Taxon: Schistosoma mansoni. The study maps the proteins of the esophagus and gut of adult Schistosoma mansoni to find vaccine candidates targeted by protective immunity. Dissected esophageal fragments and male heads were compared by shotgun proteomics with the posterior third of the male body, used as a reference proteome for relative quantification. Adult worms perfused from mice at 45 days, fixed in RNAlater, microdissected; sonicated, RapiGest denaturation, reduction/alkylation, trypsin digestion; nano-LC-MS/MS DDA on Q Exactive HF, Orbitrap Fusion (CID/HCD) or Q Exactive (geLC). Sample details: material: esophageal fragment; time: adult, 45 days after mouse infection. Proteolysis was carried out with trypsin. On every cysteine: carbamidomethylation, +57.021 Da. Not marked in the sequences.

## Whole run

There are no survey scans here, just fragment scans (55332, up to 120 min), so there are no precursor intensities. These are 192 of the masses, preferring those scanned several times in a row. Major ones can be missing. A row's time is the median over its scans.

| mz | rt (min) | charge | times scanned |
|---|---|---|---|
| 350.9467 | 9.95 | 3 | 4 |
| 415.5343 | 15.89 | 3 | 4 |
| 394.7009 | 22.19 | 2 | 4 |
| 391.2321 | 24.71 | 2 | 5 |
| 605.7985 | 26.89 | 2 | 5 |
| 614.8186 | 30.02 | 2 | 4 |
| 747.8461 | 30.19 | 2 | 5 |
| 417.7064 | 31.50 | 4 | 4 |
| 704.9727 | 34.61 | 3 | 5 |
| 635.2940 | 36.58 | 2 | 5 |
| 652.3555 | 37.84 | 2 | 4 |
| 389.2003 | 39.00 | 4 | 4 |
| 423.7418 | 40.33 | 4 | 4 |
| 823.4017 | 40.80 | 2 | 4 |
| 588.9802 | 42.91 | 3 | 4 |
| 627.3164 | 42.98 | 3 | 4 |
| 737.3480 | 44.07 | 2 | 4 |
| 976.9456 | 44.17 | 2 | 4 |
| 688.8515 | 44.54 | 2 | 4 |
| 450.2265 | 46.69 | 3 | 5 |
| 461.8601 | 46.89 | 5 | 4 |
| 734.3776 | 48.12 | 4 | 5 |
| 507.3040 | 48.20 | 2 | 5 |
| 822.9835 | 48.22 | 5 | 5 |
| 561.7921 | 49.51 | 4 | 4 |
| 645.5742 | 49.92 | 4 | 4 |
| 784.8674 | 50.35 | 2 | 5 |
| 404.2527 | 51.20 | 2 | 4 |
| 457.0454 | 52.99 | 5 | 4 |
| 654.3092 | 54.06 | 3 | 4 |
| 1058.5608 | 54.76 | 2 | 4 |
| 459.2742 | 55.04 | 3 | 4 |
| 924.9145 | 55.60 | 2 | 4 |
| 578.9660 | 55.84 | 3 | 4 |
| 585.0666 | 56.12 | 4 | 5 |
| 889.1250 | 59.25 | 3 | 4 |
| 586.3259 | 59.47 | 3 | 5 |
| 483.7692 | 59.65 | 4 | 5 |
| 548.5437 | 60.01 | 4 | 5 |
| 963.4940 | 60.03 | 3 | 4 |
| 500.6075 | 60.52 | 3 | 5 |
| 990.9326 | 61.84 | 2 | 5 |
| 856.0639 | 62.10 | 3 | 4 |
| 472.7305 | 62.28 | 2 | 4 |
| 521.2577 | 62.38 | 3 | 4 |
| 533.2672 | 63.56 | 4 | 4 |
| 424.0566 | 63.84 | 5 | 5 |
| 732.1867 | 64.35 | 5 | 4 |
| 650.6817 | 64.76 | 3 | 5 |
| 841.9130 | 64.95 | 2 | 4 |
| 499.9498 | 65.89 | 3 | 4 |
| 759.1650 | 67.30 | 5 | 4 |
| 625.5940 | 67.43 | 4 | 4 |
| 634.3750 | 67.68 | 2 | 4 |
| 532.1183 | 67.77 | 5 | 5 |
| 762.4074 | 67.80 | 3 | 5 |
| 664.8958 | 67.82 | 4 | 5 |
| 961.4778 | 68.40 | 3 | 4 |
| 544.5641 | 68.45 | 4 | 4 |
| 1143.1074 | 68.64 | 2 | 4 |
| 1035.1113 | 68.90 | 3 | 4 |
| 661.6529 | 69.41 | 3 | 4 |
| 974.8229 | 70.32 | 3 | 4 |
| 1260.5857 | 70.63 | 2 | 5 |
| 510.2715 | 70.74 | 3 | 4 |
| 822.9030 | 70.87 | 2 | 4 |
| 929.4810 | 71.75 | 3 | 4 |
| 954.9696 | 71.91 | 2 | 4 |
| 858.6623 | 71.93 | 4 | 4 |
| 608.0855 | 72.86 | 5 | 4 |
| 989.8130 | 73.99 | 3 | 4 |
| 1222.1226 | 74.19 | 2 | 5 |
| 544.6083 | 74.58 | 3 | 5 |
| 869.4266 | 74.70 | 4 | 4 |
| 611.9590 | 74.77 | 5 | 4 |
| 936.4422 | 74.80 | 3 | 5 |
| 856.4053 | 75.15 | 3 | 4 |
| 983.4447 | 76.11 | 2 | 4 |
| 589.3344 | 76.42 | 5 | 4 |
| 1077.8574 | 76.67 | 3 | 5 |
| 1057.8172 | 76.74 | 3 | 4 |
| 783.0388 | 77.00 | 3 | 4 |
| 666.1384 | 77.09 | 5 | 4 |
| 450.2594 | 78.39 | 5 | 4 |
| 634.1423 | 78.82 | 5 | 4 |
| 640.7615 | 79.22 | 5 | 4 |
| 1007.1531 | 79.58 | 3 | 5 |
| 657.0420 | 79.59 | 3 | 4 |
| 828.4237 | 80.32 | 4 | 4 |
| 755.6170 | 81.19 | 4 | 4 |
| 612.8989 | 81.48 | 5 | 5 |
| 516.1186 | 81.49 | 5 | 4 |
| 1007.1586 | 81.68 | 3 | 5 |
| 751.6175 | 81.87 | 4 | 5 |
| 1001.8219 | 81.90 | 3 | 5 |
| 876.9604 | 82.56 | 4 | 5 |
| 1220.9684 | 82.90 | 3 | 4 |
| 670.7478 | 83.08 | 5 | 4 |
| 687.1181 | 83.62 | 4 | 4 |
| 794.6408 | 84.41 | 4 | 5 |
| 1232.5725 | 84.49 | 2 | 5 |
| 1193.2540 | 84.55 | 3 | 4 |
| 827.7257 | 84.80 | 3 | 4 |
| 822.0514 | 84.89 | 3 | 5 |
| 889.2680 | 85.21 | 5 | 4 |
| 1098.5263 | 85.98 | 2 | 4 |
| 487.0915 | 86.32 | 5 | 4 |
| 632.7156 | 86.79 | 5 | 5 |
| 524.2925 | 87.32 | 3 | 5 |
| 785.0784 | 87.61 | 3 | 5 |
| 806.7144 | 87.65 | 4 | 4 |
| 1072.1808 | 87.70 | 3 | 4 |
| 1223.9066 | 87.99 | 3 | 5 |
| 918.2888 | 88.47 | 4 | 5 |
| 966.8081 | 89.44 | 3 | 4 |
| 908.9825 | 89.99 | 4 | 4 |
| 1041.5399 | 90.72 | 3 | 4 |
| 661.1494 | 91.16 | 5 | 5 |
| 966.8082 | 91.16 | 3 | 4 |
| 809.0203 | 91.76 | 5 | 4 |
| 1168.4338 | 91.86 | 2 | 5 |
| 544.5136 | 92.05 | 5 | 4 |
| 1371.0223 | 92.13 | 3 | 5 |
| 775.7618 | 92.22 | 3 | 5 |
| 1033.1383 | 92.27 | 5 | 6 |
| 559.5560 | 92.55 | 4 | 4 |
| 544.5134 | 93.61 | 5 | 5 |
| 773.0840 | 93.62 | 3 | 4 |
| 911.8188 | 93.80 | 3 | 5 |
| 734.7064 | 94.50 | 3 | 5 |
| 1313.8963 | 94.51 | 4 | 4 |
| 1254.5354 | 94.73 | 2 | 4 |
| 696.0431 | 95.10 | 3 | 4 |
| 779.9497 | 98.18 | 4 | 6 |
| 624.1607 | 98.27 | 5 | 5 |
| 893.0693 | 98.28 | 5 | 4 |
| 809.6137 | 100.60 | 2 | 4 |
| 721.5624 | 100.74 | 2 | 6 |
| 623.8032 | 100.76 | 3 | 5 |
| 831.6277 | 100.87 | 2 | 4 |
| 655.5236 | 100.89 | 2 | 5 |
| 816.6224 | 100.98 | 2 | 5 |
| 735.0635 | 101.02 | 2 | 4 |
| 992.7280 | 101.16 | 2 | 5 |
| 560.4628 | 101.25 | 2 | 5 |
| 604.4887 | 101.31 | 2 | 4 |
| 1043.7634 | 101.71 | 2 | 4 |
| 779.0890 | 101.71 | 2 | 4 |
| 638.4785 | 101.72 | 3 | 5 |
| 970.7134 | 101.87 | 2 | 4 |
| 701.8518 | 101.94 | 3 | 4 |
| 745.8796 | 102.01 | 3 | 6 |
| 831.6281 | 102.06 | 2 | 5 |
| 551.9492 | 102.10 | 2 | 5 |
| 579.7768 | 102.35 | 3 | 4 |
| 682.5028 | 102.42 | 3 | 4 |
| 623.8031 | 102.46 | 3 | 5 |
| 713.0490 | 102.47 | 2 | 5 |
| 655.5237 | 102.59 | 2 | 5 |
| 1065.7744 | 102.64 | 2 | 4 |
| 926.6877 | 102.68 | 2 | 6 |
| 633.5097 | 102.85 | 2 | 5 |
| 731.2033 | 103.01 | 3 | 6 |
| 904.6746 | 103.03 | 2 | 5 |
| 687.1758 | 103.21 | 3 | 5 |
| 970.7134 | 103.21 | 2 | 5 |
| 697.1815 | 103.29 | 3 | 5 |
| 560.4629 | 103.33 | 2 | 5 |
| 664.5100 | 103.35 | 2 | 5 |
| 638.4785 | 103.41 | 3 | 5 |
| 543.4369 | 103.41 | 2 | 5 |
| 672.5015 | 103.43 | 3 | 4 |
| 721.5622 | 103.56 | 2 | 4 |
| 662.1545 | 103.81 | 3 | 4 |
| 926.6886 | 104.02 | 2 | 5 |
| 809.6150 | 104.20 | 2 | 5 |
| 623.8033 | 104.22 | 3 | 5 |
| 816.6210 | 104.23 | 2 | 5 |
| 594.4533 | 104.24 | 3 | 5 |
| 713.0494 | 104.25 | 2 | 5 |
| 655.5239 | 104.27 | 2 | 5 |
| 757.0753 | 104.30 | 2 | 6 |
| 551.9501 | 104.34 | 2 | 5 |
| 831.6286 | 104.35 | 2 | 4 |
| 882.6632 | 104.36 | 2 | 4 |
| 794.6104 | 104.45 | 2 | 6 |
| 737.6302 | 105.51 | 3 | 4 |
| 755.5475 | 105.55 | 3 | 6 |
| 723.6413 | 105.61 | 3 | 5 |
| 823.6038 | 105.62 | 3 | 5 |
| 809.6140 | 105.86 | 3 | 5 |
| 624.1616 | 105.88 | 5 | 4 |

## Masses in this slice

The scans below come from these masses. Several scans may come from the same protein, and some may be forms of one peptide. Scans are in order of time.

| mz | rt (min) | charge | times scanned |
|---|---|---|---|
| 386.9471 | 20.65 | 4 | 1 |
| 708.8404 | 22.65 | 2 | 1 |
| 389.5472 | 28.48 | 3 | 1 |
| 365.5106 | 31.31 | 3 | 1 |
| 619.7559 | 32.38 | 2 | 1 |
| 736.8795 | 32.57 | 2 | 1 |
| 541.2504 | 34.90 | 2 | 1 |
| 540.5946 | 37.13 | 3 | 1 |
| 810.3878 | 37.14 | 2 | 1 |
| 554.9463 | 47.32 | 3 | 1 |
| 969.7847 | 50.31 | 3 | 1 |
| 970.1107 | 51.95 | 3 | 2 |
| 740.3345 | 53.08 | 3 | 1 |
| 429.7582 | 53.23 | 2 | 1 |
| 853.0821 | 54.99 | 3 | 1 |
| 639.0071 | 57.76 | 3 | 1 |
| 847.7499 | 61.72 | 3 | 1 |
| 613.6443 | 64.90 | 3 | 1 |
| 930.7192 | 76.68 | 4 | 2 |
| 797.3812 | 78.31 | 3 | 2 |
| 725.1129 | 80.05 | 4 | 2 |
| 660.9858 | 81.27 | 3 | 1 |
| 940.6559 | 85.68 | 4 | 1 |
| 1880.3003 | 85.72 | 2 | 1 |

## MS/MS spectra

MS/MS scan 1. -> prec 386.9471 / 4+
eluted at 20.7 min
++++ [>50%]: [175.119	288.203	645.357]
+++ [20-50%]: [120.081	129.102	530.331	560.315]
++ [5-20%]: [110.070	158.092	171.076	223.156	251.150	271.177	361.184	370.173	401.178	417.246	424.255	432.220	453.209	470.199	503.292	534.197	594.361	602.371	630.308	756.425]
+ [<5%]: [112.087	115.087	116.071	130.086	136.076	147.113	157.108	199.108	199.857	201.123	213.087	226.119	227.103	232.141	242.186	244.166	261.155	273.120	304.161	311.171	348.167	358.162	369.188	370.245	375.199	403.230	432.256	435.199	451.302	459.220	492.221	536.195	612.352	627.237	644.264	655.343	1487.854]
Annotated peaks: {"175.119": "y1 +R", "288.203": "y2 +L", "403.230": "y3 +D", "435.199": "y10+++", "242.186": "b2 +KL", "370.245": "b3 +Q", "157.108": "y1-H2O", "158.092": "y1-NH3", "271.177": "y2-NH3", "401.178": "internal DER", "112.087": "imm(R-NH3)"}
Sequence: KLQEDQDERDLR, probability 90%
From: 20 kDa calcium-binding protein (SM20, P15845)

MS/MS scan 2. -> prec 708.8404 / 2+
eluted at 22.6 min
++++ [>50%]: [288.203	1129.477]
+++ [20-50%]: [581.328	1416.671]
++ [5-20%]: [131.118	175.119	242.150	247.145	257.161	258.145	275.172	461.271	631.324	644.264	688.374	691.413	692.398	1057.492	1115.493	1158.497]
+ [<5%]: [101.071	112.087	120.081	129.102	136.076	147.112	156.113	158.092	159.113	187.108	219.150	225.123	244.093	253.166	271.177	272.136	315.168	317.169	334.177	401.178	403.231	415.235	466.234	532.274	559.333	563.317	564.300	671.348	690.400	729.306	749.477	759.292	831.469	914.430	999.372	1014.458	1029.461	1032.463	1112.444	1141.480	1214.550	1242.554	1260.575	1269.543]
Relative to scan 1, this peptide measures about 128.09 Da lighter. The peaks in common include that scan's y1, y2 and y3. Shifted by that mass: that scan's b3 to 242.150 (b2 here).
Annotated peaks: {"175.119": "y1 +R", "288.203": "y2 +L", "403.231": "y3 +D", "559.333": "y4 +R", "688.374": "y5 +E", "466.234": "y7++ +QD", "242.150": "b2 +LQ", "729.306": "b6", "1014.458": "b8 +ER", "1129.477": "b9 +D", "1242.554": "b10 +L", "158.092": "y1-NH3", "271.177": "y2-NH3", "671.348": "y5-NH3", "914.430": "y7-NH3", "1029.461": "y8-NH3", "1158.497": "y9-NH3", "225.123": "b2-NH3", "1112.444": "b9-NH3", "1416.671": "precursor", "244.093": "internal DQ", "272.136": "internal RD", "401.178": "internal DER", "101.071": "imm(Q)", "112.087": "imm(R-NH3)"}
Sequence: LQEDQDERDLR, probability 99%
From: 20 kDa calcium-binding protein (SM20, P15845)

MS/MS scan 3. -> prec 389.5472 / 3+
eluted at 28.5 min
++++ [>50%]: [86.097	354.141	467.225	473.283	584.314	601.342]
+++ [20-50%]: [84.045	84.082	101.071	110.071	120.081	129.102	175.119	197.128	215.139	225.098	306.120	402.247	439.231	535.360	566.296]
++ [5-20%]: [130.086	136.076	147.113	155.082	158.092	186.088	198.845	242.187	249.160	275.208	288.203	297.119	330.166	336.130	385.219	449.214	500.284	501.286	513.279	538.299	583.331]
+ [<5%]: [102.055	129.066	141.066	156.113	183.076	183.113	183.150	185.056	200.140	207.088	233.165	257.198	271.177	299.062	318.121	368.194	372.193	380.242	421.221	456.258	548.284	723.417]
Annotated peaks: {"175.119": "y1 +R", "288.203": "y2 +L", "402.247": "y3 +N", "473.283": "y4 +A", "601.342": "y5 +Q", "225.098": "b2 +HS", "354.141": "b3 +E", "467.225": "b4 +L", "566.296": "b5 +V", "158.092": "y1-NH3", "271.177": "y2-NH3", "385.219": "y3-NH3", "456.258": "y4-NH3", "584.314": "y5-NH3", "207.088": "b2-H2O", "336.130": "b3-H2O", "449.214": "b4-H2O", "548.284": "b5-H2O", "439.231": "a4", "538.299": "a5", "186.088": "internal AN", "330.166": "internal SEL", "84.045": "imm(E-H2O)", "86.097": "imm(L/I)", "101.071": "imm(Q)", "102.055": "imm(E)", "110.071": "imm(H)"}
Sequence: HSELVQANLR, probability 99%
From: Beta'-coat protein (A0A3Q0KCM5)

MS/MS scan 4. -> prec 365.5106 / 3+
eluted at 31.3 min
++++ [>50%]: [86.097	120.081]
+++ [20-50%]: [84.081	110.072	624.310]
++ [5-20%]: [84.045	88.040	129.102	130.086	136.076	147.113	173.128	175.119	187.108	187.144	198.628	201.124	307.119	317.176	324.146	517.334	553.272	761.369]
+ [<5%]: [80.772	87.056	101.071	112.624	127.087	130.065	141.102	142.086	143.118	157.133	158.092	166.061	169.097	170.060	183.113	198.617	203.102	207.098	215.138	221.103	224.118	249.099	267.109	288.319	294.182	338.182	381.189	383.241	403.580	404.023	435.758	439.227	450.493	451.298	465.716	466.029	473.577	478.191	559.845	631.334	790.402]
Annotated peaks: {"175.119": "y1 +R", "338.182": "y2 +Y", "439.227": "y3 +T", "553.272": "y4 +N", "624.310": "y5 +A", "761.369": "y6 +H", "381.189": "y6++", "158.092": "y1-NH3", "465.716": "y7-NH3++", "324.146": "internal WH", "87.056": "imm(N)", "110.072": "imm(H)", "120.081": "imm(F)", "136.076": "imm(Y)"}
Sequence: FWHANTYR, probability 99%
From: Beta'-coat protein (A0A3Q0KCM5)

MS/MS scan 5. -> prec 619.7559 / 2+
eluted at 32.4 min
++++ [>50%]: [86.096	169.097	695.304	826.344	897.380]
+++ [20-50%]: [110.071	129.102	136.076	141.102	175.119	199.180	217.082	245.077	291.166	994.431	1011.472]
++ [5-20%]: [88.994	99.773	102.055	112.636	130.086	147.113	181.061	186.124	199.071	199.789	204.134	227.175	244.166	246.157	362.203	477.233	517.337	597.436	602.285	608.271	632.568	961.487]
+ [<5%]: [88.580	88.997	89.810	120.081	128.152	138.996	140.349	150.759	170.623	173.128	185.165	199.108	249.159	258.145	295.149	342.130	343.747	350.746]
Annotated peaks: {"147.113": "y1 +K", "204.134": "y2 +G", "291.166": "y3 +S", "362.203": "y4 +A", "477.233": "y5 +D", "608.271": "y6 +M", "695.304": "y7 +S", "826.344": "y8 +M", "897.380": "y9 +A", "994.431": "y10 +P", "245.077": "b2 +DE", "342.130": "b3 +P", "129.102": "y1-H2O", "130.086": "y1-NH3", "186.124": "y2-H2O", "217.082": "a2", "102.055": "imm(E)"}
Sequence: DEPAMSMDASGK, probability 99%
From: Beta'-coat protein (A0A3Q0KCM5)

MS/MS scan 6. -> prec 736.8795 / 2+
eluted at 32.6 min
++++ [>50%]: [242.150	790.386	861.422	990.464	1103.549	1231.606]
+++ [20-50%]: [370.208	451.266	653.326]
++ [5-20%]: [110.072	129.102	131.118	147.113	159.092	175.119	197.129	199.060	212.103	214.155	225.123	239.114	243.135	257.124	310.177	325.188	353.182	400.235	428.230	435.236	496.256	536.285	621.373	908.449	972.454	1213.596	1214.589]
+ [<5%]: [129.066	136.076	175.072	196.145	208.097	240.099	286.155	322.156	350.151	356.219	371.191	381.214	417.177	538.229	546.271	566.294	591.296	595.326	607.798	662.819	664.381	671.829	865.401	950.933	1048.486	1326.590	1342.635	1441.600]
Annotated peaks: {"175.119": "y1 +R", "451.266": "y3 +YI", "566.294": "y4 +D", "653.326": "y5 +S", "790.386": "y6 +H", "861.422": "y7 +A", "990.464": "y8 +E", "1103.549": "y9 +I", "1231.606": "y10 +Q", "242.150": "b2 +IQ", "370.208": "b3 +Q", "972.454": "y8-H2O", "1213.596": "y10-H2O", "1214.589": "y10-NH3", "607.798": "y10-NH3++", "1342.635": "y11-NH3", "671.829": "y11-NH3++", "225.123": "b2-NH3", "353.182": "b3-NH3", "214.155": "a2", "243.135": "internal IE", "257.124": "internal QQ", "371.191": "internal QIE", "110.072": "imm(H)", "136.076": "imm(Y)"}
Sequence: IQQIEAHSDYIR, probability 99%
From: Beta'-coat protein (A0A3Q0KCM5)
Likely also present: QPDSQVIDSDSEDEKTPYR [z=3] - y3 435.236, y4 536.285, y5 664.381, y7 908.449, y11 1326.590, y12 1441.600

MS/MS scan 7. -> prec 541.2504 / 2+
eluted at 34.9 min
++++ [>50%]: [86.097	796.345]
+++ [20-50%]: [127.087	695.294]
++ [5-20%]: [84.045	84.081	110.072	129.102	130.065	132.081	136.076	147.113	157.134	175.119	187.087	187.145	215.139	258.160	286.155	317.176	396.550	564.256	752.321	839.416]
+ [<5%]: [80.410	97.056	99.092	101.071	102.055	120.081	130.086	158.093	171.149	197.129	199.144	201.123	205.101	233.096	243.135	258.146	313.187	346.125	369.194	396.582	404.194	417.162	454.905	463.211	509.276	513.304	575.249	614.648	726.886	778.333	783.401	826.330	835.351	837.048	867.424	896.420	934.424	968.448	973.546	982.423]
Annotated peaks: {"175.119": "y1 +R", "463.211": "y3 +CQ", "564.256": "y4 +T", "695.294": "y5 +M", "796.345": "y6 +T", "982.423": "y7 +W", "286.155": "b2 +VW", "158.093": "y1-NH3", "778.333": "y6-H2O", "369.194": "b3-H2O", "258.160": "a2", "84.045": "imm(Q-NH3)", "101.071": "imm(Q)"}
Sequence: VWTMTCQR, probability 99%
From: Beta'-coat protein (A0A3Q0KCM5)

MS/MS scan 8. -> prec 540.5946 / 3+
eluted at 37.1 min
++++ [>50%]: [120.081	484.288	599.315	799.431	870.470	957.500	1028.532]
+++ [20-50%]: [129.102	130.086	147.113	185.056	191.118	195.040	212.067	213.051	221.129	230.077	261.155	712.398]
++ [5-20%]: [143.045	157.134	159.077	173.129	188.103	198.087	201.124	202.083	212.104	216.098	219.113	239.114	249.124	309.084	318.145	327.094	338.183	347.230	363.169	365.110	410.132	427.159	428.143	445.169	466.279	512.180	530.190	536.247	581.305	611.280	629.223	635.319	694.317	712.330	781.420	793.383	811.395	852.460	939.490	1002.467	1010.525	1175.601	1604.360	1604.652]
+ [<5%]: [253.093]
Annotated peaks: {"147.113": "y1 +K", "347.230": "y3 +TV", "484.288": "y4 +H", "599.315": "y5 +D", "712.398": "y6 +L", "799.431": "y7 +S", "870.470": "y8 +A", "957.500": "y9 +S", "1028.532": "y10 +A", "1175.601": "y11 +F", "230.077": "b2 +DN", "445.169": "b4 +NT", "129.102": "y1-H2O", "130.086": "y1-NH3", "466.279": "y4-H2O", "581.305": "y5-H2O", "781.420": "y7-H2O", "852.460": "y8-H2O", "939.490": "y9-H2O", "1010.525": "y10-H2O", "212.067": "b2-H2O", "213.051": "b2-NH3", "327.094": "b3-NH3", "427.159": "b4-H2O", "428.143": "b4-NH3", "202.083": "a2", "159.077": "internal AS", "173.129": "internal SL-CO", "188.103": "internal NT-CO", "191.118": "internal FA-CO", "198.087": "internal NT-H2O", "201.124": "internal SL", "216.098": "internal NT", "219.113": "internal FA", "221.129": "internal TF-CO", "239.114": "internal HT", "249.124": "internal TF", "253.093": "internal DH", "338.183": "internal HTV", "363.169": "internal NTF", "120.081": "imm(F)"}
Sequence: DNNTFASASLDHTVK, probability 99%
From: Beta'-coat protein (A0A3Q0KCM5)

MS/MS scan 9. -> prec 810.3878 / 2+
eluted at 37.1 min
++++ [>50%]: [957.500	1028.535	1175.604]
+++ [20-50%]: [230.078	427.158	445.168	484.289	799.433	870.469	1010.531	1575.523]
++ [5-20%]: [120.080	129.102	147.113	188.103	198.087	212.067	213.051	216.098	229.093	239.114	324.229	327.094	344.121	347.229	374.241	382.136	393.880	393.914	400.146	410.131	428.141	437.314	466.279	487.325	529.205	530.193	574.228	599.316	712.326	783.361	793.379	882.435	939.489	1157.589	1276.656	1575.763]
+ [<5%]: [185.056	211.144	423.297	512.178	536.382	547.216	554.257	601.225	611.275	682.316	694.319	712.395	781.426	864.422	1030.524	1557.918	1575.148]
The same neutral mass as scan 8, at another charge and at about the same time. The peaks in common include scan 8's y4, y5, y6, y7, y8, y9, y10 and y11.
Annotated peaks: {"147.113": "y1 +K", "347.229": "y3 +TV", "484.289": "y4 +H", "599.316": "y5 +D", "712.395": "y6 +L", "799.433": "y7 +S", "870.469": "y8 +A", "957.500": "y9 +S", "1028.535": "y10 +A", "1175.604": "y11 +F", "1276.656": "y12 +T", "230.078": "b2 +DN", "344.121": "b3 +N", "445.168": "b4 +T", "129.102": "y1-H2O", "466.279": "y4-H2O", "781.426": "y7-H2O", "939.489": "y9-H2O", "1010.531": "y10-H2O", "1157.589": "y11-H2O", "212.067": "b2-H2O", "213.051": "b2-NH3", "327.094": "b3-NH3", "427.158": "b4-H2O", "428.141": "b4-NH3", "574.228": "b5-H2O", "188.103": "internal NT-CO", "198.087": "internal NT-H2O", "216.098": "internal NT", "229.093": "internal NN", "239.114": "internal HT", "120.080": "imm(F)"}
Sequence: DNNTFASASLDHTVK, probability 99%
From: Beta'-coat protein (A0A3Q0KCM5)

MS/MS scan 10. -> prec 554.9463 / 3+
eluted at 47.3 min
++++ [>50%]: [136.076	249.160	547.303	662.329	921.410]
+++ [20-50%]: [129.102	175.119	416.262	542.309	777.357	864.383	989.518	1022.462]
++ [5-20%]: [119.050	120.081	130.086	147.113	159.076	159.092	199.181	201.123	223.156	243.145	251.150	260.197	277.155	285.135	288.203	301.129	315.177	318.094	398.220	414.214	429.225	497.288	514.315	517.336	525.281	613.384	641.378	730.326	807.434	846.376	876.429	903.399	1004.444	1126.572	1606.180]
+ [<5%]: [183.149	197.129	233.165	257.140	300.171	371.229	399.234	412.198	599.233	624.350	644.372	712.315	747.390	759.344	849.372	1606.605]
Annotated peaks: {"175.119": "y1 +R", "288.203": "y2 +L", "416.262": "y3 +Q", "547.303": "y4 +M", "662.329": "y5 +D", "777.357": "y6 +D", "864.383": "y7 +S", "921.410": "y8 +G", "1022.462": "y9 +T", "243.145": "b2 +KN", "429.225": "b3 +W", "542.309": "b4 +I", "641.378": "b5 +V", "399.234": "y3-NH3", "759.344": "y6-H2O", "846.376": "y7-H2O", "903.399": "y8-H2O", "1004.444": "y9-H2O", "412.198": "b3-NH3", "525.281": "b4-NH3", "624.350": "b5-NH3", "514.315": "a4", "613.384": "a5", "159.076": "internal TG", "201.123": "internal VT", "300.171": "internal WI", "301.129": "internal NW", "318.094": "internal SDD", "371.229": "internal IVTG", "414.214": "internal NWI", "159.092": "imm(W)"}
Sequence: KNWIVTGSDDMQLR, probability 99%
From: Beta'-coat protein (A0A3Q0KCM5)
Likely also present: YIIFHIEDDKEIK [z=3] - y1 147.113, y2 260.197, b2 277.155, y4 517.336, y6 747.390, y7 876.429, y8 989.518, y9 1126.572

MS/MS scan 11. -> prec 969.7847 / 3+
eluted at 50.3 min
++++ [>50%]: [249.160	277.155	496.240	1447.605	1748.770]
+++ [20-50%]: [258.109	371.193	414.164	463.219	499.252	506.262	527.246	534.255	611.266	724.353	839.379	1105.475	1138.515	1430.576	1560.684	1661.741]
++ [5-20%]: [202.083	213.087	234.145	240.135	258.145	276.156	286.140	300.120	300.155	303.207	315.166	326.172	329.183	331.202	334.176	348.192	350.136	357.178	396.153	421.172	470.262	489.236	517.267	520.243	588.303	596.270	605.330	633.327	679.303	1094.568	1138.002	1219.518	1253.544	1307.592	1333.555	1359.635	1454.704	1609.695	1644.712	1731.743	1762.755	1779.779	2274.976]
Annotated peaks: {"276.156": "y2 +EK", "496.240": "y4 +GY", "611.266": "y5 +D", "724.353": "y6 +I", "839.379": "y7 +D", "1105.475": "y9 +HE", "1219.518": "y10 +N", "1333.555": "y11 +N", "1447.605": "y12 +N", "1560.684": "y13 +I", "1661.741": "y14 +T", "1748.770": "y15 +S", "2274.976": "y20", "1138.002": "y20++", "277.155": "b2 +YL", "348.192": "b3 +A", "463.219": "b4 +D", "534.255": "b5 +A", "633.327": "b6 +V", "258.145": "y2-H2O", "1430.576": "y12-NH3", "1644.712": "y14-NH3", "1731.743": "y15-NH3", "1307.592": "b24-H2O++", "249.160": "a2", "506.262": "a5", "605.330": "a6", "202.083": "internal SN", "213.087": "internal PD", "258.109": "internal ADA", "286.140": "internal DAV", "300.120": "internal PDS", "300.155": "internal LAD", "315.166": "internal SNL", "329.183": "internal TIN", "350.136": "internal GYE", "357.178": "internal ADAV", "371.193": "internal LADA", "414.164": "internal PDSN", "527.246": "internal PDSNL"}
Sequence: YLADAVPDSNLSTINNNHEDIDGYEK, probability 99%
From: Beta'-coat protein (A0A3Q0KCM5)

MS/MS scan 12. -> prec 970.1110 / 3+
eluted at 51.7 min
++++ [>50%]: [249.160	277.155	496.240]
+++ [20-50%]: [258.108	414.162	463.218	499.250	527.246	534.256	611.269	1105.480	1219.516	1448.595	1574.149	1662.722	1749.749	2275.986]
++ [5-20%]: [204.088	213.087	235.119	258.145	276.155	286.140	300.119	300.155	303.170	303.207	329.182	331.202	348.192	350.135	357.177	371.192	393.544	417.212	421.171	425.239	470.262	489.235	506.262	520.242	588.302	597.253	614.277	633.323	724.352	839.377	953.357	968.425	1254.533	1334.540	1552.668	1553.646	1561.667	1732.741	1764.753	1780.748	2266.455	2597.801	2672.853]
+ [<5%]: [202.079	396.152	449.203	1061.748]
Against scan 11, the neutral mass is about 0.98 Da heavier. Shared peaks include scan 11's b6, y2, y4, y5, y6, y7, y9 and y10. Shifted by that mass: that scan's y11 to 1334.540, y12 to 1448.595, y13 to 1561.667, y14 to 1662.722, y15 to 1749.749.
Annotated peaks: {"276.155": "y2 +EK", "496.240": "y4 +GY", "611.269": "y5 +D", "724.352": "y6 +I", "839.377": "y7 +D", "968.425": "y8 +E", "1105.480": "y9 +H", "1219.516": "y10 +N", "1334.540": "y11 +N[Deamidated]", "1448.595": "y12 +N", "1561.667": "y13 +I", "1662.722": "y14 +T", "1749.749": "y15 +S", "2275.986": "y20", "277.155": "b2 +YL", "348.192": "b3 +A", "463.218": "b4 +D", "534.256": "b5 +A", "633.323": "b6 +V", "258.145": "y2-H2O", "1732.741": "y15-NH3", "249.160": "a2", "506.262": "a5", "213.087": "internal PD", "258.108": "internal ADA", "286.140": "internal DAV", "300.119": "internal PDS", "300.155": "internal LAD", "329.182": "internal TIN", "350.135": "internal GYE", "357.177": "internal ADAV", "371.192": "internal LADA", "414.162": "internal PDSN", "449.203": "internal IDGY", "527.246": "internal PDSNL", "614.277": "internal PDSNLS"}
Sequence: YLADAVPDSNLSTINN[Deamidated]NHEDIDGYEK, probability 85% / YLADAVPDSNLSTIN[Deamidated]NNHEDIDGYEK, probability 10% / YLADAVPDSNLSTINNN[Deamidated]HEDIDGYEK, probability 5%
The site of the modification is ambiguous.
From: Beta'-coat protein (A0A3Q0KCM5)

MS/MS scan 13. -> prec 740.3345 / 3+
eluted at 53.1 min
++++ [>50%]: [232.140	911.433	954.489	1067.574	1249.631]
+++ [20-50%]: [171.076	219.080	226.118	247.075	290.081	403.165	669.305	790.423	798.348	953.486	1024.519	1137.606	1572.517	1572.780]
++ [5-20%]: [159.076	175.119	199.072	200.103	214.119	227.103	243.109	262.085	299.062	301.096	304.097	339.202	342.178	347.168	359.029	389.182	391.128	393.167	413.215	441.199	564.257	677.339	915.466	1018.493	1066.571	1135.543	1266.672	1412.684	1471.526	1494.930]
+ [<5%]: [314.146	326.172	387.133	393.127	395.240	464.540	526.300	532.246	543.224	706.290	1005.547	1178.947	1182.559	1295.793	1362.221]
Annotated peaks: {"175.119": "y1 +R", "232.140": "y2 +G", "347.168": "y3 +N[Deamidated]", "532.246": "y5 +NA", "669.305": "y6 +H", "798.348": "y7 +E", "911.433": "y8 +I", "1024.519": "y9 +I", "1249.631": "y11 +PQ", "1412.684": "y12 +Y", "247.075": "b2 +DM", "304.097": "b3 +G", "1135.543": "y10-NH3", "387.133": "b4-H2O", "219.080": "a2", "339.202": "internal PQI", "389.182": "internal YPQ", "391.128": "internal TCE", "403.165": "internal CEI"}
Sequence: DMGTCEIYPQIIEHNAN[Deamidated]GR, probability 99%
From: Beta'-coat protein (A0A3Q0KCM5)

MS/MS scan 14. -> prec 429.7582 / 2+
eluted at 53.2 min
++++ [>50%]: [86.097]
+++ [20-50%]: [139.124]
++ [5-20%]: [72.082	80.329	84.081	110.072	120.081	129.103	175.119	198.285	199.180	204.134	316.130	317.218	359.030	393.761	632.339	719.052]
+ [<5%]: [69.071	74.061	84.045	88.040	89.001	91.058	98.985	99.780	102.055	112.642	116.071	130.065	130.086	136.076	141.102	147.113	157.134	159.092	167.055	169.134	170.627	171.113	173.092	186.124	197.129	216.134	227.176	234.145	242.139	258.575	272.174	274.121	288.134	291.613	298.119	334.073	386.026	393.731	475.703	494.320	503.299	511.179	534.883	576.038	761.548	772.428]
Annotated peaks: {"147.113": "y1 +K", "204.134": "y2 +G", "317.218": "y3 +I", "503.299": "y4 +W", "632.339": "y5 +E", "227.176": "b2 +LL", "129.103": "y1-H2O", "130.086": "y1-NH3", "186.124": "y2-H2O", "199.180": "a2", "171.113": "internal IG", "288.134": "internal EW-CO", "298.119": "internal EW-H2O", "316.130": "internal EW", "84.045": "imm(E-H2O)", "84.081": "imm(K-NH3)", "86.097": "imm(L/I)", "102.055": "imm(E)", "159.092": "imm(W)"}
Sequence: LLEWIGK, probability 99%
From: Beta'-coat protein (A0A3Q0KCM5)

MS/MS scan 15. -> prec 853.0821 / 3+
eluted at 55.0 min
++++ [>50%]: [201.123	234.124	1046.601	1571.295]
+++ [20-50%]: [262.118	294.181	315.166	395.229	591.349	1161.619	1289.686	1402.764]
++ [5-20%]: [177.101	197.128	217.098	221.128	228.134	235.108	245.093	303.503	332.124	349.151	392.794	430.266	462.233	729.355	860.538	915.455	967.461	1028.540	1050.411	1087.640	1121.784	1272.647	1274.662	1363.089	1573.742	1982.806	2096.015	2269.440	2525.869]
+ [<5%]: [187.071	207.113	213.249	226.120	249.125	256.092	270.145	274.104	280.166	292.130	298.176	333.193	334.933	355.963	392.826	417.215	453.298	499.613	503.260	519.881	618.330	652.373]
Annotated peaks: {"294.181": "y2 +FK", "395.229": "y3 +T", "591.349": "y5 +PV", "860.538": "y7 +RL", "1046.601": "y9 +GE", "1161.619": "y10 +D", "1289.686": "y11 +Q", "1402.764": "y12 +I", "2096.015": "y19", "201.123": "b2 +SL", "315.166": "b3 +N", "462.233": "b4 +F", "1272.647": "y11-NH3", "967.461": "y17-H2O++", "187.071": "internal GE", "197.128": "internal PV", "207.113": "internal FS-CO", "217.098": "internal FS-H2O", "221.128": "internal TF-CO", "228.134": "internal LN", "234.124": "internal NF-CO", "235.108": "internal FS", "249.125": "internal TF", "256.092": "internal SGE-H2O", "262.118": "internal NF", "274.104": "internal SGE", "280.166": "internal PVT-H2O", "292.130": "internal FSG", "298.176": "internal PVT", "349.151": "internal NFS"}
Sequence: SLNFSGEGSEM[Oxidation]IQDGERLPVTFK, probability 99%
From: Beta'-coat protein (A0A3Q0KCM5)

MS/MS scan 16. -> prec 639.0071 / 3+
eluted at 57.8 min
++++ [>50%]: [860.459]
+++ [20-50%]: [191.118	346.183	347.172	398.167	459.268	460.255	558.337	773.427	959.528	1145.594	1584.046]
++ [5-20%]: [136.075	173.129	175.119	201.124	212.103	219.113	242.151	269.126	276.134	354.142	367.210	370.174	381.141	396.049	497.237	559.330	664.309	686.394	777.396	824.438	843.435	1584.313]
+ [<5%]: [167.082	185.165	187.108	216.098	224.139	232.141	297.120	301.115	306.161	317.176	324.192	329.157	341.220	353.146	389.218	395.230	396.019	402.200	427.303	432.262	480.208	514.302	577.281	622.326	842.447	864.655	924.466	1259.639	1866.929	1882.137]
Annotated peaks: {"175.119": "y1 +R", "232.141": "y2 +G", "346.183": "y3 +N", "459.268": "y4 +L", "558.337": "y5 +V", "686.394": "y6 +Q", "773.427": "y7 +S", "860.459": "y8 +S", "959.528": "y9 +V", "1145.594": "y11 +GE", "1259.639": "y12 +N", "219.113": "b2 +AF", "347.172": "b3 +Q", "460.255": "b4 +L", "559.330": "b5 +V", "842.447": "y8-H2O", "843.435": "y8-NH3", "329.157": "b3-H2O", "191.118": "a2", "432.262": "a4", "187.108": "internal VS", "212.103": "internal PN", "216.098": "internal SQ", "242.151": "internal QL", "269.126": "internal PNG", "276.134": "internal FQ", "301.115": "internal NGE", "341.220": "internal QLV", "389.218": "internal FQL", "398.167": "internal PNGE", "402.200": "internal VSSQ", "497.237": "internal PNGEV"}
Sequence: AFQLVPNGEVSSQVLNGR, probability 99%
From: Beta'-coat protein (A0A3Q0KCM5)

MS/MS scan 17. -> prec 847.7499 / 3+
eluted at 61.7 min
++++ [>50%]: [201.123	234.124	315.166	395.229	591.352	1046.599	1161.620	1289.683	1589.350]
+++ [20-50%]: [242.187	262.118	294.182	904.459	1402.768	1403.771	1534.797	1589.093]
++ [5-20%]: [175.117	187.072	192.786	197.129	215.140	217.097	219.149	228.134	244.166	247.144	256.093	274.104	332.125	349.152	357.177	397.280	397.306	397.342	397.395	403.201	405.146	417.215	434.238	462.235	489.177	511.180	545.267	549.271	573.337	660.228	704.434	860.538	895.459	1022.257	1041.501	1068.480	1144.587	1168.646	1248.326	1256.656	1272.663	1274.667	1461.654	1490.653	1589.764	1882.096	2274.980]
Compared with scan 15, this peptide measures about 16.00 Da lighter. Shared peaks include scan 15's y2, y3, y5, y7, y9, y10, y11 and y12.
Annotated peaks: {"294.182": "y2 +FK", "395.229": "y3 +T", "591.352": "y5 +PV", "704.434": "y6 +L", "860.538": "y7 +R", "1046.599": "y9 +GE", "1161.620": "y10 +D", "1289.683": "y11 +Q", "1402.768": "y12 +I", "201.123": "b2 +SL", "315.166": "b3 +N", "462.235": "b4 +F", "549.271": "b5 +S", "573.337": "y5-H2O", "1272.663": "y11-NH3", "434.238": "a4", "187.072": "internal GE", "197.129": "internal PV", "228.134": "internal LN", "234.124": "internal NF-CO", "256.093": "internal SGE-H2O", "262.118": "internal NF", "274.104": "internal SGE", "349.152": "internal NFS", "357.177": "internal IQD", "405.146": "internal GSEM", "1403.771": "y12 isotope"}
Sequence: SLNFSGEGSEMIQDGERLPVTFK, probability 99%
From: Beta'-coat protein (A0A3Q0KCM5)

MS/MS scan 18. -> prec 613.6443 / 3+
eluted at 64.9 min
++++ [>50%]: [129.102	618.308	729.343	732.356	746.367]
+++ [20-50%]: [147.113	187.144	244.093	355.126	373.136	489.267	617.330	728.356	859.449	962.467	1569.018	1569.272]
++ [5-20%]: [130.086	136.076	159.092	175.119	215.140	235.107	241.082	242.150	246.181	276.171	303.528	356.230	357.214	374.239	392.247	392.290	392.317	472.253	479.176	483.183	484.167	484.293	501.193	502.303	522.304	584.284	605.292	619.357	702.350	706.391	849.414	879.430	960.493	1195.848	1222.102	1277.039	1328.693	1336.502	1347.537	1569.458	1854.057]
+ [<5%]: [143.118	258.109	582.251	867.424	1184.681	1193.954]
Annotated peaks: {"147.113": "y1 +K", "246.181": "y2 +V", "374.239": "y3 +Q", "489.267": "y4 +D", "618.308": "y5 +E", "746.367": "y6 +Q", "859.449": "y7 +I", "960.493": "y8 +T", "502.303": "b4", "617.330": "b5 +D", "732.356": "b6 +D", "879.430": "b7 +F", "129.102": "y1-H2O", "130.086": "y1-NH3", "356.230": "y3-H2O", "357.214": "y3-NH3", "728.356": "y6-H2O", "729.343": "y6-NH3", "484.293": "b4-H2O", "962.467": "b8-H2O", "187.144": "internal TI-CO", "215.140": "internal TI", "242.150": "internal IQ", "244.093": "internal DQ", "258.109": "internal QE", "276.171": "internal FK", "355.126": "internal QED-H2O", "373.136": "internal QED", "479.176": "internal DDFT", "501.193": "internal QEDQ"}
Sequence: [Acetyl]-AFKIDDFTIQEDQVK, probability 99%
From: 20 kDa calcium-binding protein (SM20, P15845)

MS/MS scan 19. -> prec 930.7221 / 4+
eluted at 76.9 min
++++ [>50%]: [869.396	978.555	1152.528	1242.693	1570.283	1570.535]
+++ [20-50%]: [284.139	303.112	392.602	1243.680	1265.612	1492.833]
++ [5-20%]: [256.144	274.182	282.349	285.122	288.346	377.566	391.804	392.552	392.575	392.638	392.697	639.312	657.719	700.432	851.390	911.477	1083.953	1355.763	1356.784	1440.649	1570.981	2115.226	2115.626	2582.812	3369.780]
Annotated peaks: {"700.432": "y6", "1355.763": "y11", "1492.833": "y12 +H", "639.312": "b6", "869.396": "b8 +TE", "1152.528": "b10 +PW", "1265.612": "b11 +I", "851.390": "b8-H2O", "303.112": "internal CAA"}
Sequence: SVDLHSTEPWICAALYNGNVHIWNIEAQQLIK, probability 90%
From: Beta'-coat protein (A0A3Q0KCM5)

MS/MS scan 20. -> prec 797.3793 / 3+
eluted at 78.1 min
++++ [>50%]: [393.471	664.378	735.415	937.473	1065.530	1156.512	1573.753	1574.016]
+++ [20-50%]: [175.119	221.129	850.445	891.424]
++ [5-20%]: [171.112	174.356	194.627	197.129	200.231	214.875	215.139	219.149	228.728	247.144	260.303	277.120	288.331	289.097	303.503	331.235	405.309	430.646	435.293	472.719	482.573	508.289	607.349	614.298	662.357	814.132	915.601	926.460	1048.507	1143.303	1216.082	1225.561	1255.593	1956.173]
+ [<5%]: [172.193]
Annotated peaks: {"175.119": "y1 +R", "508.289": "y4 +YAV", "607.349": "y5 +V", "664.378": "y6 +G", "735.415": "y7 +A", "850.445": "y8 +D", "937.473": "y9 +S", "1065.530": "y10 +Q", "1225.561": "y11 +C", "1048.507": "y10-NH3", "221.129": "a2"}
Sequence: TFGQGLEFVWCQSDAGVYAVR, probability 90%
From: Beta'-coat protein (A0A3Q0KCM5)

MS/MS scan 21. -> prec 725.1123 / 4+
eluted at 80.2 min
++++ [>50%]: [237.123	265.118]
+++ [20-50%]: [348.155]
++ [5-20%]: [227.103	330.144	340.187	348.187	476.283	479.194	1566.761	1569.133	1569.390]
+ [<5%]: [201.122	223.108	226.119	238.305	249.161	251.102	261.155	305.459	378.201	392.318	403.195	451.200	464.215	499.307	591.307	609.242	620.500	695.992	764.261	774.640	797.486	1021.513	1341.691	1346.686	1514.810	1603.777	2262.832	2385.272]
Annotated peaks: {"261.155": "y2 +NK", "348.187": "y3 +S", "476.283": "y4 +K", "591.307": "y5 +D", "1346.686": "y10", "1603.777": "y12 +EQ", "1021.513": "y16++", "265.118": "b2 +TY", "378.201": "b3 +L", "237.123": "a2", "223.108": "internal SY-CO", "227.103": "internal PE", "251.102": "internal SY", "330.144": "internal PSY-H2O", "340.187": "internal PEI", "348.155": "internal PSY", "479.194": "internal PSYM"}
Sequence: TYLPSYMPEIVEQWRNWLDKSNK, probability 90%
From: Beta'-coat protein (A0A3Q0KCM5)

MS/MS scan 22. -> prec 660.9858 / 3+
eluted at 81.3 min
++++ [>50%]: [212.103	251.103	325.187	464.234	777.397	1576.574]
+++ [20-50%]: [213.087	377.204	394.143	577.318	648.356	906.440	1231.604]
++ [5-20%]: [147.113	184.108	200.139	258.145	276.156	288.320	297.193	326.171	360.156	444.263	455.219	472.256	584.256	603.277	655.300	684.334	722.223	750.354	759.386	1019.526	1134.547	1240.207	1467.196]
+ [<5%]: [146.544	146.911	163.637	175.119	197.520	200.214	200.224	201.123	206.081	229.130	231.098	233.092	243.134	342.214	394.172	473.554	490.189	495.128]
Annotated peaks: {"147.113": "y1 +K", "276.156": "y2 +E", "377.204": "y3 +T", "464.234": "y4 +S", "577.318": "y5 +L", "648.356": "y6 +A", "777.397": "y7 +E", "906.440": "y8 +E", "1019.526": "y9 +L", "1134.547": "y10 +D", "1231.604": "y11 +P", "490.189": "b4", "603.277": "b5 +L", "258.145": "y2-H2O", "759.386": "y7-H2O", "251.103": "a2", "184.108": "internal PN-CO", "201.123": "internal LS", "212.103": "internal PN", "213.087": "internal PD", "231.098": "internal TE", "243.134": "internal LE", "325.187": "internal PNL", "326.171": "internal PDL", "360.156": "internal FPD", "472.256": "internal PNLF", "584.256": "internal PDLEE", "684.334": "internal PNLFPD"}
Sequence: DYPNLFPDLEEALSTEK, probability 98%
From: Beta'-coat protein (A0A3Q0KCM5)

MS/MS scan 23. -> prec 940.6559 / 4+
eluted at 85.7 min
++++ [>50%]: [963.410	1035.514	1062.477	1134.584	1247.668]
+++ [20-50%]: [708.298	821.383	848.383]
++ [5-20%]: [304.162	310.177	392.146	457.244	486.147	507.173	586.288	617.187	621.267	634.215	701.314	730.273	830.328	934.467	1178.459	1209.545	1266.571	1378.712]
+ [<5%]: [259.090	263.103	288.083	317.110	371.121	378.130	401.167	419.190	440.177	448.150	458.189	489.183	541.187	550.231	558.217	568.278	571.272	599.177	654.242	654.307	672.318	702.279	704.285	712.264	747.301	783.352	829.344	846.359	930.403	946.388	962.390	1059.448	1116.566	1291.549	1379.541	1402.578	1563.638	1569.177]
Annotated peaks: {"310.177": "y2 +YK", "457.244": "y3 +F", "586.288": "y4 +E", "701.314": "y5 +D", "848.383": "y6 +F", "963.410": "y7 +D", "1062.477": "y8 +V", "1209.545": "y9 +F", "1266.571": "y10 +G", "458.189": "b5", "571.272": "b6 +L", "672.318": "b7 +T", "930.403": "b9 +EE", "1059.448": "b10 +E", "1402.578": "b13 +IDD", "568.278": "y4-H2O", "946.388": "y7-NH3", "440.177": "b5-H2O", "654.307": "b7-H2O", "783.352": "b8-H2O", "288.083": "internal GDD", "317.110": "internal DGSG", "378.130": "internal DFD", "392.146": "internal FDE", "401.167": "internal LGDD", "489.183": "internal TEEE", "507.173": "internal DFDE"}
Sequence: GLGDDLTEEEIDDMIRDTDTDGSGFVDFDEFYK, probability 90%
From: 20 kDa calcium-binding protein (SM20, P15845)
Likely also present: GESDNMIVTILSAMDER [z=2] - y2 304.162, y3 419.190, y4 550.231, y5 621.267, b6 634.215, y6 708.298, b7 747.301, y7 821.383, y8 934.467, y9 1035.514, y10 1134.584, y11 1247.668, y12 1378.712

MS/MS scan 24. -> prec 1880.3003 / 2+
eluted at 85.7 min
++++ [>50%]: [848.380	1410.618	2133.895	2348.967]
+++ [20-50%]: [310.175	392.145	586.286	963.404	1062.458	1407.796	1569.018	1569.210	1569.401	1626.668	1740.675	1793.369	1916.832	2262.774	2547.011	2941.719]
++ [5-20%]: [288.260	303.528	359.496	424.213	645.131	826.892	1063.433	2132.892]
The same neutral mass as scan 23, in a different charge state and at about the same time. Shared peaks include that scan's y2, y4, y6, y7 and y8.
Annotated peaks: {"310.175": "y2 +YK", "586.286": "y4 +EF", "848.380": "y6 +FD", "963.404": "y7 +D", "1062.458": "y8 +V", "1410.618": "y12", "1626.668": "y14 +TD", "2133.895": "b19", "392.145": "internal FDE"}
Sequence: GLGDDLTEEEIDDMIRDTDTDGSGFVDFDEFYK, probability 60%
From: 20 kDa calcium-binding protein (SM20, P15845), if the peptide is right

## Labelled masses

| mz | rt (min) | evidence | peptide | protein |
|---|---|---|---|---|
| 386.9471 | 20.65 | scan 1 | KLQEDQDERDLR | SM20 |
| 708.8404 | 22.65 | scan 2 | LQEDQDERDLR | SM20 |
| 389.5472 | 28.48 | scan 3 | HSELVQANLR | Beta'-coat protein (A0A3Q0KCM5) |
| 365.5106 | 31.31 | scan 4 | FWHANTYR | Beta'-coat protein (A0A3Q0KCM5) |
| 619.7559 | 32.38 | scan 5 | DEPAMSMDASGK | Beta'-coat protein (A0A3Q0KCM5) |
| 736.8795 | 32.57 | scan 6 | IQQIEAHSDYIR | Beta'-coat protein (A0A3Q0KCM5) |
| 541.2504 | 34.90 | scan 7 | VWTMTCQR | Beta'-coat protein (A0A3Q0KCM5) |
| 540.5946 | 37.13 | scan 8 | DNNTFASASLDHTVK | Beta'-coat protein (A0A3Q0KCM5) |
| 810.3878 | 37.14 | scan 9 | DNNTFASASLDHTVK | Beta'-coat protein (A0A3Q0KCM5) |
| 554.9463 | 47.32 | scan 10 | KNWIVTGSDDMQLR | Beta'-coat protein (A0A3Q0KCM5) |
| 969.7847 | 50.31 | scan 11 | YLADAVPDSNLSTINNNHEDIDGYEK | Beta'-coat protein (A0A3Q0KCM5) |
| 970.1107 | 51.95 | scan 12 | YLADAVPDSNLSTINN[Deamidated]NHEDIDGYEK (site uncertain) | Beta'-coat protein (A0A3Q0KCM5) |
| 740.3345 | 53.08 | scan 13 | DMGTCEIYPQIIEHNAN[Deamidated]GR | Beta'-coat protein (A0A3Q0KCM5) |
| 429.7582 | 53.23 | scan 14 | LLEWIGK | Beta'-coat protein (A0A3Q0KCM5) |
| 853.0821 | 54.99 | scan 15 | SLNFSGEGSEM[Oxidation]IQDGERLPVTFK | Beta'-coat protein (A0A3Q0KCM5) |
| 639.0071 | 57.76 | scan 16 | AFQLVPNGEVSSQVLNGR | Beta'-coat protein (A0A3Q0KCM5) |
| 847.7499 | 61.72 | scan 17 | SLNFSGEGSEMIQDGERLPVTFK | Beta'-coat protein (A0A3Q0KCM5) |
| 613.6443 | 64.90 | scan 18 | [Acetyl]-AFKIDDFTIQEDQVK | SM20 |
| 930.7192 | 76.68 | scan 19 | SVDLHSTEPWICAALYNGNVHIWNIEAQQLIK | Beta'-coat protein (A0A3Q0KCM5) |
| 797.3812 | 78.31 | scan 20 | TFGQGLEFVWCQSDAGVYAVR | Beta'-coat protein (A0A3Q0KCM5) |
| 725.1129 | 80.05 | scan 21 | TYLPSYMPEIVEQWRNWLDKSNK | Beta'-coat protein (A0A3Q0KCM5) |
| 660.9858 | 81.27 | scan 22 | DYPNLFPDLEEALSTEK | Beta'-coat protein (A0A3Q0KCM5) |
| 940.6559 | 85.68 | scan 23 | GLGDDLTEEEIDDMIRDTDTDGSGFVDFDEFYK | SM20 |
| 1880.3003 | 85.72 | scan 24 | GLGDDLTEEEIDDMIRDTDTDGSGFVDFDEFYK (uncertain) | SM20, if the peptide is right |

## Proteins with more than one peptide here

- Scans 1, 2, 18 and 23: 4 peptides of 20 kDa calcium-binding protein (SM20, P15845). These scans cover residues 2-16, 81-92 and 117-149 of its 154 residues. Scan 24 may belong here too.
- Scans 3, 4, 5, 6, 7, 8, 9, 10, 11, 12, 13, 14, 15, 16, 17, 19, 20, 21 and 22: 16 peptides of Beta'-coat protein (A0A3Q0KCM5). These scans cover residues 20-51, 69-82, 92-103, 154-168, 255-262, 274-281, 302-313, 319-370, 392-412, 496-539, 725-731, 774-796 and 810-826 of its 1023 residues.